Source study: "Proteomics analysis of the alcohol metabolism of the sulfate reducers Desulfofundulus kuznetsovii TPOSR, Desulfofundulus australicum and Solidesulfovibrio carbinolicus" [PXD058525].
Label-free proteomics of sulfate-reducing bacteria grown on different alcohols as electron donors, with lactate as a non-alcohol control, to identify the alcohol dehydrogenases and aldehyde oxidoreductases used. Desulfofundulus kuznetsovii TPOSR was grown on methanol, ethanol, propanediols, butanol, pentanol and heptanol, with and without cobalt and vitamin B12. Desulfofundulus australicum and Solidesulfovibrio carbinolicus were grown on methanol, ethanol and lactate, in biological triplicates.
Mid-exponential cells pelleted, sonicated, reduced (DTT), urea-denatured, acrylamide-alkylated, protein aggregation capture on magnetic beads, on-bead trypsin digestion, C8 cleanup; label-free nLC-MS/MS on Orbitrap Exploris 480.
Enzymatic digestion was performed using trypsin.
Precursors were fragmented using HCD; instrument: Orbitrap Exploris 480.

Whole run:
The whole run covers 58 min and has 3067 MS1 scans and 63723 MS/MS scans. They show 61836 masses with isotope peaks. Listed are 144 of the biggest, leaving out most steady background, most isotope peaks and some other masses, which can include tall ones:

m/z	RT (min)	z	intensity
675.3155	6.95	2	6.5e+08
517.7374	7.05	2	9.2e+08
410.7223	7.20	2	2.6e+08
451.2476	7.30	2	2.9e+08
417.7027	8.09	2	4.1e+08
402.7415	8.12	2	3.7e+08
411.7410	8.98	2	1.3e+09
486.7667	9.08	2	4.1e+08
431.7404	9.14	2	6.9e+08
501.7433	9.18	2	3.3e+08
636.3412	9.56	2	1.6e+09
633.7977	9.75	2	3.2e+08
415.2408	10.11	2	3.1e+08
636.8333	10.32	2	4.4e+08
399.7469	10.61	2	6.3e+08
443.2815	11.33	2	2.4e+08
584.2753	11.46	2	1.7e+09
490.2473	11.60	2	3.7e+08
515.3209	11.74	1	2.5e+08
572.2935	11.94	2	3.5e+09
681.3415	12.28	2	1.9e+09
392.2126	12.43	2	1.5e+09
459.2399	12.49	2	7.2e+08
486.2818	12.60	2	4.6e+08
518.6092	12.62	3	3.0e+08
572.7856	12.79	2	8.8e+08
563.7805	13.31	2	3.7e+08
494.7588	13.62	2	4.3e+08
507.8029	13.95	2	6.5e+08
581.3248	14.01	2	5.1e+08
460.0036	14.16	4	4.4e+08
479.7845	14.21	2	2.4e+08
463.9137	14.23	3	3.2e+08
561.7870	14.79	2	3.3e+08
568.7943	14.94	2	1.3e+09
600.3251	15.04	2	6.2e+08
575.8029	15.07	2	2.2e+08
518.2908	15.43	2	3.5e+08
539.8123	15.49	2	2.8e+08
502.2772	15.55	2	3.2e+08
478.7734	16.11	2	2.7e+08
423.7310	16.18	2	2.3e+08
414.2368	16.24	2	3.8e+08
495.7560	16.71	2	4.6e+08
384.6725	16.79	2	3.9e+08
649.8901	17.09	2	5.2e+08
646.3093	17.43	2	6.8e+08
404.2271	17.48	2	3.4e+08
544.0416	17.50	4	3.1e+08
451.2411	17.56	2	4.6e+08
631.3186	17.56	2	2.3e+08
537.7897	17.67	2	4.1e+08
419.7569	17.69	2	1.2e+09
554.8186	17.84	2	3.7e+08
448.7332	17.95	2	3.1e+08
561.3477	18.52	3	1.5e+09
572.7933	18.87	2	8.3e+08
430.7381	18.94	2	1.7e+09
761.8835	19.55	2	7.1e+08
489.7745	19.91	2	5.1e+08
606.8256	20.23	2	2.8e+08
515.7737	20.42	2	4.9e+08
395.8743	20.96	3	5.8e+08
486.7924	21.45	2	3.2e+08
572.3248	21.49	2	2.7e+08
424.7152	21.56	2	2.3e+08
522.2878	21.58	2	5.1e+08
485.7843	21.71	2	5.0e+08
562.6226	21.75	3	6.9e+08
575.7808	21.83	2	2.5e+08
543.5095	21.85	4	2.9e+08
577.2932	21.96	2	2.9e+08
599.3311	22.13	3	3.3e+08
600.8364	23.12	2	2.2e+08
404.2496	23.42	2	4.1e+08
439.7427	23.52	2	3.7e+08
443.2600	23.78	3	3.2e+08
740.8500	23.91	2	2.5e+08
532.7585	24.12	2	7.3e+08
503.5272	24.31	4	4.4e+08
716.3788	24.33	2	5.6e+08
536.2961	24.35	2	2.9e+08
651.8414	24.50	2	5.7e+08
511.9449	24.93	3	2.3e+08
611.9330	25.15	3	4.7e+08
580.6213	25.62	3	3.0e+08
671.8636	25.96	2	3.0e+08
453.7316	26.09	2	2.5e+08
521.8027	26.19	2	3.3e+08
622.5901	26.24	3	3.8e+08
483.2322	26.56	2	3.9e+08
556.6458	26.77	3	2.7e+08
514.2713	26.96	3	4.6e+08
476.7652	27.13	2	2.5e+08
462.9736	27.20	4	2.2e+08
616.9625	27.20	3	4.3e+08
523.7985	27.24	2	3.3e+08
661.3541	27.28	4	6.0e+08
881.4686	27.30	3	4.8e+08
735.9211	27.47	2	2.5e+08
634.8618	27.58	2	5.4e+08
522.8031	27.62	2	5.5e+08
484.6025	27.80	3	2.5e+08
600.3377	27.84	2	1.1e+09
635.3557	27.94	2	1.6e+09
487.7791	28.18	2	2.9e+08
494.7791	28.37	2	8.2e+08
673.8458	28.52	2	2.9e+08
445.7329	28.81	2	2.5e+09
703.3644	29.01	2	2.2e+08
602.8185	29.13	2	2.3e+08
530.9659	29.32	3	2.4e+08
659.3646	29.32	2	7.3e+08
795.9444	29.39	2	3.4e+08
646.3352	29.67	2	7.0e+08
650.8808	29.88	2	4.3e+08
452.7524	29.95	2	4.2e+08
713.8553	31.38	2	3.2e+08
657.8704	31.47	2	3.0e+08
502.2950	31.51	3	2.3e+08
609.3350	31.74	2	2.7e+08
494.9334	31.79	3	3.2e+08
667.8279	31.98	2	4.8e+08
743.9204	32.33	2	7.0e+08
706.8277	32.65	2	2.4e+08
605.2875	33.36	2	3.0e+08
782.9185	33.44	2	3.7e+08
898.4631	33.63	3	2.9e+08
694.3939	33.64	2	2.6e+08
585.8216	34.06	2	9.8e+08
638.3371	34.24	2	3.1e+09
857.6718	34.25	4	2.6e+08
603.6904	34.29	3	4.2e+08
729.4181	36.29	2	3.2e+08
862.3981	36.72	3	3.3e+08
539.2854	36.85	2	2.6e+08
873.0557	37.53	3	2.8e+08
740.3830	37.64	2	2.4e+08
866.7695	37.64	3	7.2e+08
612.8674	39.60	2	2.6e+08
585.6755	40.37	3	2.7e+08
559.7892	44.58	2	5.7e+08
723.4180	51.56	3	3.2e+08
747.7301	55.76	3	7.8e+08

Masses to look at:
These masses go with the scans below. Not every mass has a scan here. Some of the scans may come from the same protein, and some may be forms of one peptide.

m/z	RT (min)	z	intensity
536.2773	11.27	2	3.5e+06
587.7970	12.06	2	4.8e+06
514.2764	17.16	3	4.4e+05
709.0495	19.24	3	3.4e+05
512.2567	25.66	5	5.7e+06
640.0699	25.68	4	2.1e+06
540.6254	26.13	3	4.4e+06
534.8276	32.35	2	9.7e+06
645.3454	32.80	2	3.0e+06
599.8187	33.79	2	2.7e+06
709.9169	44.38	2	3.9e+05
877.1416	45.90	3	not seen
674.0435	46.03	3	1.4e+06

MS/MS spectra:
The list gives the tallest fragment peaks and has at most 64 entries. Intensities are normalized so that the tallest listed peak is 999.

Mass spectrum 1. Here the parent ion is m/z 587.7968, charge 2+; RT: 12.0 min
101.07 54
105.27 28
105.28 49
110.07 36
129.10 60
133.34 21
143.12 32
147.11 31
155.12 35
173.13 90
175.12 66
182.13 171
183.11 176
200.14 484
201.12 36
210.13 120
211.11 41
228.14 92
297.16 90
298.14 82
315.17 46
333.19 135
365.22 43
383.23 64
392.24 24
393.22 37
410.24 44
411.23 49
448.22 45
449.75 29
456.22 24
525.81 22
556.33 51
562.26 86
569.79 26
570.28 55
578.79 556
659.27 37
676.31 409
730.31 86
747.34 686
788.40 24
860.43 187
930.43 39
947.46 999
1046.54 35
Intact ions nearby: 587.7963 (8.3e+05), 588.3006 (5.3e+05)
First choice: QVSLANNDSAR
Estimated confidence: 99%
Also possible: none
Protein: Phosphoribosylformylglycinamidine synthase (C3Y92_11965, A0A4P6HRH7, Solidesulfovibrio carbinolicus)
What each peak is: {"a1": 101.07, "int(SL-CO)": 173.13, "y1": 175.12, "int(SL-H2O)": 183.11, "a2": 200.14, "int(SL)": 201.12, "b2-H2O": 210.13, "b2-NH3": 211.11, "b2": 228.14, "b3-H2O": 297.16, "b3-NH3": 298.14, "b3": 315.17, "y3": 333.19, "b4-H2O": 410.24, "b4-NH3": 411.23, "y4": 448.22, "y5": 562.26, "parent-H2O^2": 578.79, "y6": 676.31, "y7-NH3": 730.31, "y7": 747.34, "y8": 860.43, "y9-NH3": 930.43, "y9": 947.46, "y10": 1046.54}

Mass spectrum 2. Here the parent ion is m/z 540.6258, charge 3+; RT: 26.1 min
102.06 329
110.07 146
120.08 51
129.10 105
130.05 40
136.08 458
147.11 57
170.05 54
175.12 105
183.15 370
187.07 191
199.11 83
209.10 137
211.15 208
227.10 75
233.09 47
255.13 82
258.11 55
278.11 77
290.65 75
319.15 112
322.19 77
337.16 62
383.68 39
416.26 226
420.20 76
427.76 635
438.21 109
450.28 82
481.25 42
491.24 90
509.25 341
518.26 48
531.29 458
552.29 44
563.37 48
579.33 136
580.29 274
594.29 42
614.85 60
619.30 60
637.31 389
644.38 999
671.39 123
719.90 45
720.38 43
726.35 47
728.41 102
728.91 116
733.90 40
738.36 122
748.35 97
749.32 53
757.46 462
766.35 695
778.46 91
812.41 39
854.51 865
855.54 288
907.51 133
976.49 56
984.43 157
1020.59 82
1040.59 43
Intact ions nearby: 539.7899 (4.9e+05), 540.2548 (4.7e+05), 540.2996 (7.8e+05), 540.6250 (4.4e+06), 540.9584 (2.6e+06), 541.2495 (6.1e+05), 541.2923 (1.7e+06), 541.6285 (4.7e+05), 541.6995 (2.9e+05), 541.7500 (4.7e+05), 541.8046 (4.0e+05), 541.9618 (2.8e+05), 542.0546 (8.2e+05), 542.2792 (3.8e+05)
First choice: HAQTAAGEPLLDQLR
Estimated confidence: 99%
Also possible: none
Protein: Phosphoribosylformylglycinamidine synthase (C3Y92_11965, A0A4P6HRH7, Solidesulfovibrio carbinolicus)
What each peak is: {"immonium E": 102.06, "immonium H": 110.07, "y1": 175.12, "int(PL-CO)": 183.15, "int(GE)": 187.07, "int(EP-CO)": 199.11, "b2": 209.10, "int(PL)": 211.15, "int(EP)": 227.10, "b5^2": 255.13, "int(AGE)": 258.11, "b6^2": 290.65, "b7^2": 319.15, "b3": 337.16, "b8^2": 383.68, "y3": 416.26, "b4-H2O": 420.20, "y7^2": 427.76, "b4": 438.21, "a5": 481.25, "b5-H2O": 491.24, "b5": 509.25, "y4": 531.29, "a6": 552.29, "b6": 580.29, "b12-NH3^2": 594.29, "b7-H2O": 619.30, "b7": 637.31, "y5": 644.38, "a8": 738.36, "b8-NH3": 749.32, "y6": 757.46, "b8": 766.35, "y7": 854.51, "b10": 976.49, "y9": 1040.59}

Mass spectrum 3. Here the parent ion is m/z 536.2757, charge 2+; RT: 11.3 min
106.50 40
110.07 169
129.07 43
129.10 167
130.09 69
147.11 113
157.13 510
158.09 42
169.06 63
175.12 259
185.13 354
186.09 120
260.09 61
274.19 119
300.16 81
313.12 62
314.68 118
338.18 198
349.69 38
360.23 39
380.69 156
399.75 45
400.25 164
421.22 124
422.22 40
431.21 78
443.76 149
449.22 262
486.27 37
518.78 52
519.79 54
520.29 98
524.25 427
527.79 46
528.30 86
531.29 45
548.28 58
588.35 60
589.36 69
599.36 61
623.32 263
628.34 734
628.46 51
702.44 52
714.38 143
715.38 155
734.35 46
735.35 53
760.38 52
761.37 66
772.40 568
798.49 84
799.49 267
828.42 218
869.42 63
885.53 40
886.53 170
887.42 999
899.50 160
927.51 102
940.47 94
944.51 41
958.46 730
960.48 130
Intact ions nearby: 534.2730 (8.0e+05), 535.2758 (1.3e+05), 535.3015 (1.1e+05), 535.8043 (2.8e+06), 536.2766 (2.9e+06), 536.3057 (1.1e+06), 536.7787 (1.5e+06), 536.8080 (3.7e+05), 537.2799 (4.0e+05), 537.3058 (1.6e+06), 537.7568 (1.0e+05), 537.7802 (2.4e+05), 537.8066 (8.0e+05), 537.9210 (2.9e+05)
First choice: IADGSPQEVR
Estimated confidence: 99%
Also possible: none
Protein: ABC transporter ATP-binding protein (C3Y92_10785, A0A4P6HNQ6, Solidesulfovibrio carbinolicus)
What each peak is: {"a2": 157.13, "y1-NH3": 158.09, "y1": 175.12, "b2": 185.13, "int(DGS)": 260.09, "y2": 274.19, "b3": 300.16, "y5^2": 314.68, "y4": 531.29, "y5": 628.34, "y6": 715.38, "y7": 772.40, "y8-H2O": 869.42, "y8": 887.42, "y9": 958.46}

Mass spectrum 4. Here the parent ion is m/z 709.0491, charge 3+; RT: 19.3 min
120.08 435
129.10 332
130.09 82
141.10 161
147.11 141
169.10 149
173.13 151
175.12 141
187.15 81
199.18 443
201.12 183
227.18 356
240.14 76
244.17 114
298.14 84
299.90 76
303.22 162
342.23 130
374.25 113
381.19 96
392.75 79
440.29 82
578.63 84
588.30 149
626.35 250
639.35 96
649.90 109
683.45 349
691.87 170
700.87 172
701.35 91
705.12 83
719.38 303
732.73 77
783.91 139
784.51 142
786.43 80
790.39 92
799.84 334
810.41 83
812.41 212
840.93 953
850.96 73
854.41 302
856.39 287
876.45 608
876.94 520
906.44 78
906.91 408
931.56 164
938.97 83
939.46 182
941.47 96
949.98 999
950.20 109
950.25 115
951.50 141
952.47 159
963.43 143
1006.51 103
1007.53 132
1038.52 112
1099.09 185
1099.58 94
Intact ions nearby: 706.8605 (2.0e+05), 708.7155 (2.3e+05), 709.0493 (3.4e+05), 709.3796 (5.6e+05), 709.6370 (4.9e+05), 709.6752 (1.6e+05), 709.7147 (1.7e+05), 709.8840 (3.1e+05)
First choice: ILFAGGEGEPQNVAGRKPER
Estimated confidence: 90%
Also possible: none
Protein: ABC transporter ATP-binding protein (C3Y92_10785, A0A4P6HNQ6, Solidesulfovibrio carbinolicus)
What each peak is: {"immonium F": 120.08, "y1": 175.12, "a2": 199.18, "b2": 227.18, "int(GRK)": 342.23, "b3": 374.25, "y11^2": 626.35, "y13^2": 719.38, "y14^2": 783.91, "b16-NH3^2": 790.39, "y15^2": 812.41, "y16^2": 840.93, "y17^2": 876.45, "y18-NH3^2": 941.47, "y18^2": 949.98, "y19^2": 1006.51}

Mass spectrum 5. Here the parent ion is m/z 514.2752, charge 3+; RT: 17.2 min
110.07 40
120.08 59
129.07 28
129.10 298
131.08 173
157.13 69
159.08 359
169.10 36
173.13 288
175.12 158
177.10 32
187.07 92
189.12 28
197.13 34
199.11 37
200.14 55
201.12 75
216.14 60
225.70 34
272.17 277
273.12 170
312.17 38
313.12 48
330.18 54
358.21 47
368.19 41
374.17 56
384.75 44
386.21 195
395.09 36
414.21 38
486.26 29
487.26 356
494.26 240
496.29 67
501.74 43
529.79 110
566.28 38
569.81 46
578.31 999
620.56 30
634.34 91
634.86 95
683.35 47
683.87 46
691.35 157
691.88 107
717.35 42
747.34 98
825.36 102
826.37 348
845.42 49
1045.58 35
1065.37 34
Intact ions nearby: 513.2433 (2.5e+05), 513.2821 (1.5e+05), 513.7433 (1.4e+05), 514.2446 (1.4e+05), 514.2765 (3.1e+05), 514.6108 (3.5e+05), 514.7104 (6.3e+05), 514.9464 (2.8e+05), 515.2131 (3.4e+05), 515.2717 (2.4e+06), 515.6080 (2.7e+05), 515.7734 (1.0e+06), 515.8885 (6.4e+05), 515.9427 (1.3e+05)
First choice: SANLPAPESETLRR
Estimated confidence: 90%
Also possible: none
Protein: AmmeMemoRadiSam system protein A (C3Y92_13225, A0A4P6HM81, Solidesulfovibrio carbinolicus)
What each peak is: {"a2": 131.08, "b2": 159.08, "int(PA)": 169.10, "y1": 175.12, "b3": 273.12, "b4-H2O": 368.19, "y8^2": 494.26, "y9^2": 529.79, "y10^2": 578.31, "y11^2": 634.86, "y12^2": 691.88}

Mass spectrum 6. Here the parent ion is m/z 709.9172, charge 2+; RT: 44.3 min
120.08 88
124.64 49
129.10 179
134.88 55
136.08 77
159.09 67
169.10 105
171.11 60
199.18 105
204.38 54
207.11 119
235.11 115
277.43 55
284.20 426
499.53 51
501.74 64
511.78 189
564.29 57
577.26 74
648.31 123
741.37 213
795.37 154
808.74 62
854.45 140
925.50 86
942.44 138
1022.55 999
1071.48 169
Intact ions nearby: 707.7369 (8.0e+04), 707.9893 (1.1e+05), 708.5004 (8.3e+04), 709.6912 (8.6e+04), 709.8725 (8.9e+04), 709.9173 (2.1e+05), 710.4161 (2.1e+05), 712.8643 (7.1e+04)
First choice: LGLLPALGGAYFAR
Estimated confidence: 90%
Also possible: none
Protein: Phosphoribosylformylglycinamidine synthase (C3Y92_11965, A0A4P6HRH7, Solidesulfovibrio carbinolicus)
What each peak is: {"immonium F": 120.08, "immonium Y": 136.08, "int(PA)": 169.10, "b2": 171.11, "int(AY-CO)": 207.11, "int(AY)": 235.11, "b3": 284.20, "y10^2": 511.78, "y7": 741.37, "y8": 854.45, "y9": 925.50, "y10": 1022.55}

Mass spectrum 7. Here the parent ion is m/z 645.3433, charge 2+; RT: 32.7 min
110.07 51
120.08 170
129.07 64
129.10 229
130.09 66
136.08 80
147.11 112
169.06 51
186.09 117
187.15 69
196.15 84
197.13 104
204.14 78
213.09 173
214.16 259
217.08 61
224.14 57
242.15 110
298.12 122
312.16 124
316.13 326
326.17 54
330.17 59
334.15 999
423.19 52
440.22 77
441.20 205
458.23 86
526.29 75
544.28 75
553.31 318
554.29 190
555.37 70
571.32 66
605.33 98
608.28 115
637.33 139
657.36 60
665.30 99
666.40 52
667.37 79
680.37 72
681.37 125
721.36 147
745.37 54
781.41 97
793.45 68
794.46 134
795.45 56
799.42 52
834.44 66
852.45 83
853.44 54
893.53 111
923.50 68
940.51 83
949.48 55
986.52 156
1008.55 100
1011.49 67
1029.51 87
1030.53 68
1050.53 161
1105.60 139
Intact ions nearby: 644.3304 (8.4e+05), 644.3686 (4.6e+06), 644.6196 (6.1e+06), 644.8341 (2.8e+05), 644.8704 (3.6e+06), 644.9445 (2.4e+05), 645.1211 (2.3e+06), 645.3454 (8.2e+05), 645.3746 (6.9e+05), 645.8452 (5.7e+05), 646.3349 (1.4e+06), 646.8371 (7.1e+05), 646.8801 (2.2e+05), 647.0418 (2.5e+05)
First choice: ANPDVIEAYLGK
Estimated confidence: 90%
Also possible: none
Protein: ABC transporter ATP-binding protein (C3Y92_10785, A0A4P6HNQ6, Solidesulfovibrio carbinolicus)
What each peak is: {"y1-H2O": 129.10, "y1-NH3": 130.09, "immonium Y": 136.08, "y1": 147.11, "b2-NH3": 169.06, "b2": 186.09, "y2": 204.14, "y6": 680.37, "b7-H2O": 721.36, "y7": 793.45}
Further peaks fit a co-eluting peptide: QITDLLDAAGM(ox)K [z=2] - b2 242.15, b4 458.23, b5 571.32, y6 608.28, b7 799.42, y8 834.44, y10 1050.53

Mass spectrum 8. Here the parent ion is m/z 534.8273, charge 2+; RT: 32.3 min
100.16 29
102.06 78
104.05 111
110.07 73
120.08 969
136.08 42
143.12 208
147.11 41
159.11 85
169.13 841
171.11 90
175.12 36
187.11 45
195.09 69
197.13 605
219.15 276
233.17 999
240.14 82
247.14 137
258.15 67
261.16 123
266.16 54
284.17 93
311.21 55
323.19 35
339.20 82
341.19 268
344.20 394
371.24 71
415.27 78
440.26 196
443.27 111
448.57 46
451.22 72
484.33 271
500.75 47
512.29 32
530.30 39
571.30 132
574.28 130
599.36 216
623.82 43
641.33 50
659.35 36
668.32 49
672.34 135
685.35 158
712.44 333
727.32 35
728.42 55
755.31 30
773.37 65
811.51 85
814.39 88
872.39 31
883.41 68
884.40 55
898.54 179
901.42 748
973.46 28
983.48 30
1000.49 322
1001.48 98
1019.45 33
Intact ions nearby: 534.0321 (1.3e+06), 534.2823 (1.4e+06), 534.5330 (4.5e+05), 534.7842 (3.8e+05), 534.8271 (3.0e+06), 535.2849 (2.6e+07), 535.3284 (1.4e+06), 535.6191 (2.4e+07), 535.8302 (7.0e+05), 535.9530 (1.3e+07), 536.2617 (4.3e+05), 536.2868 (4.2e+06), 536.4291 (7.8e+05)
First choice: GLSVIDLPVR
Estimated confidence: 99%
Also possible: none
Protein: Phosphoribosylformylglycinamidine synthase (C3Y92_11965, A0A4P6HRH7, Solidesulfovibrio carbinolicus)
What each peak is: {"a2": 143.12, "b2": 171.11, "y1": 175.12, "b3-H2O": 240.14, "b3": 258.15, "b4-H2O": 339.20, "y3": 371.24, "y4": 484.33, "y5": 599.36, "y6": 712.44, "y7": 811.51, "y8": 898.54}

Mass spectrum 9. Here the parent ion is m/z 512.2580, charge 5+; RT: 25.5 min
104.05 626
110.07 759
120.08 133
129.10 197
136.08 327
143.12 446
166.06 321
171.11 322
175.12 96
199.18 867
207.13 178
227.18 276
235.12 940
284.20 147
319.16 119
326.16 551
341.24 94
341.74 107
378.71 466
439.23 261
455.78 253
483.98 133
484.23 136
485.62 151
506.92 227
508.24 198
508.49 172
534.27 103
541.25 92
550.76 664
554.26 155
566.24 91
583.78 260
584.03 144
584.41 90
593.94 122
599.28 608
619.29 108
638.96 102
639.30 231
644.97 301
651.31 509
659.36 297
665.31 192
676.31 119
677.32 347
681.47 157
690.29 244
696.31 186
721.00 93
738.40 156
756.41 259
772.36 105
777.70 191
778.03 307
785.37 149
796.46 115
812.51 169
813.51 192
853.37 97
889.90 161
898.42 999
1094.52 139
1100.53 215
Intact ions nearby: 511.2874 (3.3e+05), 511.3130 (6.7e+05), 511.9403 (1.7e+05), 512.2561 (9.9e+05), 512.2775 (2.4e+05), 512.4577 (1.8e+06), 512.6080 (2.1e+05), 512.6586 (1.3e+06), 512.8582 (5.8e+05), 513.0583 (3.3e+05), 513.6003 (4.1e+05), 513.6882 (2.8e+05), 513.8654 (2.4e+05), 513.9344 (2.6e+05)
First choice: ILGLMPHPEAFNHPTNHPDYTR
Estimated confidence: 99%
Also possible: none
Protein: Phosphoribosylformylglycinamidine synthase (C3Y92_11965, A0A4P6HRH7, Solidesulfovibrio carbinolicus)
What each peak is: {"immonium M": 104.05, "immonium H": 110.07, "immonium F": 120.08, "immonium Y": 136.08, "int(LG-CO)": 143.12, "int(LG)": 171.11, "y1": 175.12, "a2": 199.18, "int(PH-CO)": 207.13, "b2": 227.18, "int(PH)": 235.12, "b3": 284.20, "y5^2": 326.16, "y3": 439.23, "y9^2": 550.76, "y4": 554.26, "y15^3": 599.28, "y10^2": 619.29, "y16^3": 644.97, "y5": 651.31, "y11^2": 676.31, "y17^3": 677.32, "int(PEAFNH)": 696.31, "y18^3": 721.00, "y20^3": 777.70, "y20^3+i": 778.03, "y13^2": 785.37, "y15-NH3^2": 889.90, "y15^2": 898.42, "y9": 1100.53}

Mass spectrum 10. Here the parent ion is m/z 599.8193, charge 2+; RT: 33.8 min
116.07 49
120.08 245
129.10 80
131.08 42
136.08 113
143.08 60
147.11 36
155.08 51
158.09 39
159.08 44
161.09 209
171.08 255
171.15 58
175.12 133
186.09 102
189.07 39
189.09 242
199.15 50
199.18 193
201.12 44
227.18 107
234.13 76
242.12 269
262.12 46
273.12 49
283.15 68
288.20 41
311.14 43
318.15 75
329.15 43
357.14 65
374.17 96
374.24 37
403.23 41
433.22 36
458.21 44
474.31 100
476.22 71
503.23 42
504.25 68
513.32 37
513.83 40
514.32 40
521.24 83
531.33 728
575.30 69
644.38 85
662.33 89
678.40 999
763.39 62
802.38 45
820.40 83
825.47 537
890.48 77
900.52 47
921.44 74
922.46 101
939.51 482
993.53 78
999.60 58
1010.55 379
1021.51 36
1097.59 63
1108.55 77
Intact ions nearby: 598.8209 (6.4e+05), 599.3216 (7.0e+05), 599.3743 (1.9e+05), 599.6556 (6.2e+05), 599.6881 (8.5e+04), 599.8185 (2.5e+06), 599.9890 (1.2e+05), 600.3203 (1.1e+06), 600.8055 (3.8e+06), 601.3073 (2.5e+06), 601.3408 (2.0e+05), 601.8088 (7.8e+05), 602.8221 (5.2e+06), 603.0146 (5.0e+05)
First choice: TSANFFGSVLR
Estimated confidence: 99%
Also possible: none
Protein: ABC transporter ATP-binding protein (C3Y92_10785, A0A4P6HNQ6, Solidesulfovibrio carbinolicus)
What each peak is: {"immonium F": 120.08, "int(SA-CO)": 131.08, "y1-NH3": 158.09, "int(SA)": 159.08, "a2": 161.09, "b2-H2O": 171.08, "y1": 175.12, "int(AN)": 186.09, "b2": 189.09, "int(NF-CO)": 234.13, "b3-H2O": 242.12, "int(NF)": 262.12, "int(SAN)": 273.12, "y2": 288.20, "b4-NH3": 357.14, "b4": 374.17, "y4": 474.31, "b5-H2O": 503.23, "y5-H2O": 513.32, "b5": 521.24, "y5": 531.33, "y6": 678.40, "y7": 825.47, "y8": 939.51, "y9-NH3": 993.53, "y9": 1010.55, "y10": 1097.59}
Further peaks fit a co-eluting peptide: LIFAPGYLTGTSAANSGR [z=3] - b2 227.18, b3 374.24, y4 433.22, y5 504.25, y6 575.30, y7 662.33, y9 820.40, y10 921.44

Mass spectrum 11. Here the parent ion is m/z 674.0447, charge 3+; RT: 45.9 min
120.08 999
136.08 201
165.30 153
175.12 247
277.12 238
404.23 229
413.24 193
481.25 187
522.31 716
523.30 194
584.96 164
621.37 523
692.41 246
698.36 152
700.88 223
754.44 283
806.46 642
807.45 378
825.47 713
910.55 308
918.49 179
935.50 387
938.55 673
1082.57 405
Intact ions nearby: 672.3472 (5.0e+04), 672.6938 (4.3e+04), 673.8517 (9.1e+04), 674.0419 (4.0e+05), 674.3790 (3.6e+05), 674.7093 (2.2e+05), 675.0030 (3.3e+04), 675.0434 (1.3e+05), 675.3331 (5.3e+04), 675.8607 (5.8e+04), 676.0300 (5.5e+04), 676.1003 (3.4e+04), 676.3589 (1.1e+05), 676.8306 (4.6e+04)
First choice: GARPTLGTALFENAVAYLR
Estimated confidence: 99%
Also possible: none
Protein: Phosphoribosylformylglycinamidine synthase (C3Y92_11965, A0A4P6HRH7, Solidesulfovibrio carbinolicus)
What each peak is: {"immonium F": 120.08, "immonium Y": 136.08, "y1": 175.12, "int(FE)": 277.12, "b9-H2O^2": 404.23, "b9^2": 413.24, "y4": 522.31, "y5": 621.37, "y6": 692.41, "b8": 754.44, "y7": 806.46, "b9-H2O": 807.45, "b9": 825.47, "y8-NH3": 918.49, "y8": 935.50, "b10": 938.55, "y9": 1082.57}

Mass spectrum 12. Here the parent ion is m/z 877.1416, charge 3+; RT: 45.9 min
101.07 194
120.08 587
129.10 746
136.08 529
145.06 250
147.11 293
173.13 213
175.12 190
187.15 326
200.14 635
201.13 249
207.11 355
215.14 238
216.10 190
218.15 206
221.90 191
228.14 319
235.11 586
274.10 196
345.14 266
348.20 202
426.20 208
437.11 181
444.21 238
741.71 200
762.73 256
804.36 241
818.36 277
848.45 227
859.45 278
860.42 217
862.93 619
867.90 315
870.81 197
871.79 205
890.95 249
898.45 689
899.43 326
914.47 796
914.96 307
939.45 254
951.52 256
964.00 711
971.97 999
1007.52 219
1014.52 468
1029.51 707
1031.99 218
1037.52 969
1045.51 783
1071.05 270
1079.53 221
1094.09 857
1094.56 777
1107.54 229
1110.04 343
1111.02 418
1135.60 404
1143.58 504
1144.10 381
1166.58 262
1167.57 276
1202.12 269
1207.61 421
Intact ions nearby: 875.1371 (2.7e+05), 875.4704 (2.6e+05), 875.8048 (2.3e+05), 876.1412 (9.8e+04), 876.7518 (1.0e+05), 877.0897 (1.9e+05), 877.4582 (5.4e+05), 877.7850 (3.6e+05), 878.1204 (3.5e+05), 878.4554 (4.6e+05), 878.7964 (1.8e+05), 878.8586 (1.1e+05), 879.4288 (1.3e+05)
First choice: unidentified

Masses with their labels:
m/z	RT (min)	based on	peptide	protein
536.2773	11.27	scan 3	IADGSPQEVR	ABC transporter ATP-binding protein (A0A4P6HNQ6)
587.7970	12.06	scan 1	QVSLANNDSAR	Phosphoribosylformylglycinamidine synthase (A0A4P6HRH7)
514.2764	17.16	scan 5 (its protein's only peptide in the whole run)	SANLPAPESETLRR	AmmeMemoRadiSam system protein A (A0A4P6HM81) (rests on one peptide)
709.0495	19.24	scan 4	ILFAGGEGEPQNVAGRKPER	ABC transporter ATP-binding protein (A0A4P6HNQ6)
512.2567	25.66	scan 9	ILGLMPHPEAFNHPTNHPDYTR	Phosphoribosylformylglycinamidine synthase (A0A4P6HRH7)
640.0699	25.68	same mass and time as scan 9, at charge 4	ILGLMPHPEAFNHPTNHPDYTR	Phosphoribosylformylglycinamidine synthase (A0A4P6HRH7)
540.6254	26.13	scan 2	HAQTAAGEPLLDQLR	Phosphoribosylformylglycinamidine synthase (A0A4P6HRH7)
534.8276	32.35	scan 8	GLSVIDLPVR	Phosphoribosylformylglycinamidine synthase (A0A4P6HRH7)
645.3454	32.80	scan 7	ANPDVIEAYLGK	ABC transporter ATP-binding protein (A0A4P6HNQ6)
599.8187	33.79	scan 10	TSANFFGSVLR	ABC transporter ATP-binding protein (A0A4P6HNQ6)
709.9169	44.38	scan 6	LGLLPALGGAYFAR	Phosphoribosylformylglycinamidine synthase (A0A4P6HRH7)
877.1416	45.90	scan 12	unassigned	-
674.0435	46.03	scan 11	GARPTLGTALFENAVAYLR	Phosphoribosylformylglycinamidine synthase (A0A4P6HRH7)

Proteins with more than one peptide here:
- Scans 1, 2, 6, 8, 9 and 11: 6 peptides of Phosphoribosylformylglycinamidine synthase (C3Y92_11965, A0A4P6HRH7, Solidesulfovibrio carbinolicus). These scans cover residues 77-91, 113-137, 158-167 and 227-267 of its 270 residues.
- Scans 3, 4, 7 and 10: 4 peptides of ABC transporter ATP-binding protein (C3Y92_10785, A0A4P6HNQ6, Solidesulfovibrio carbinolicus). These scans cover residues 61-80, 113-123 and 236-257 of its 262 residues.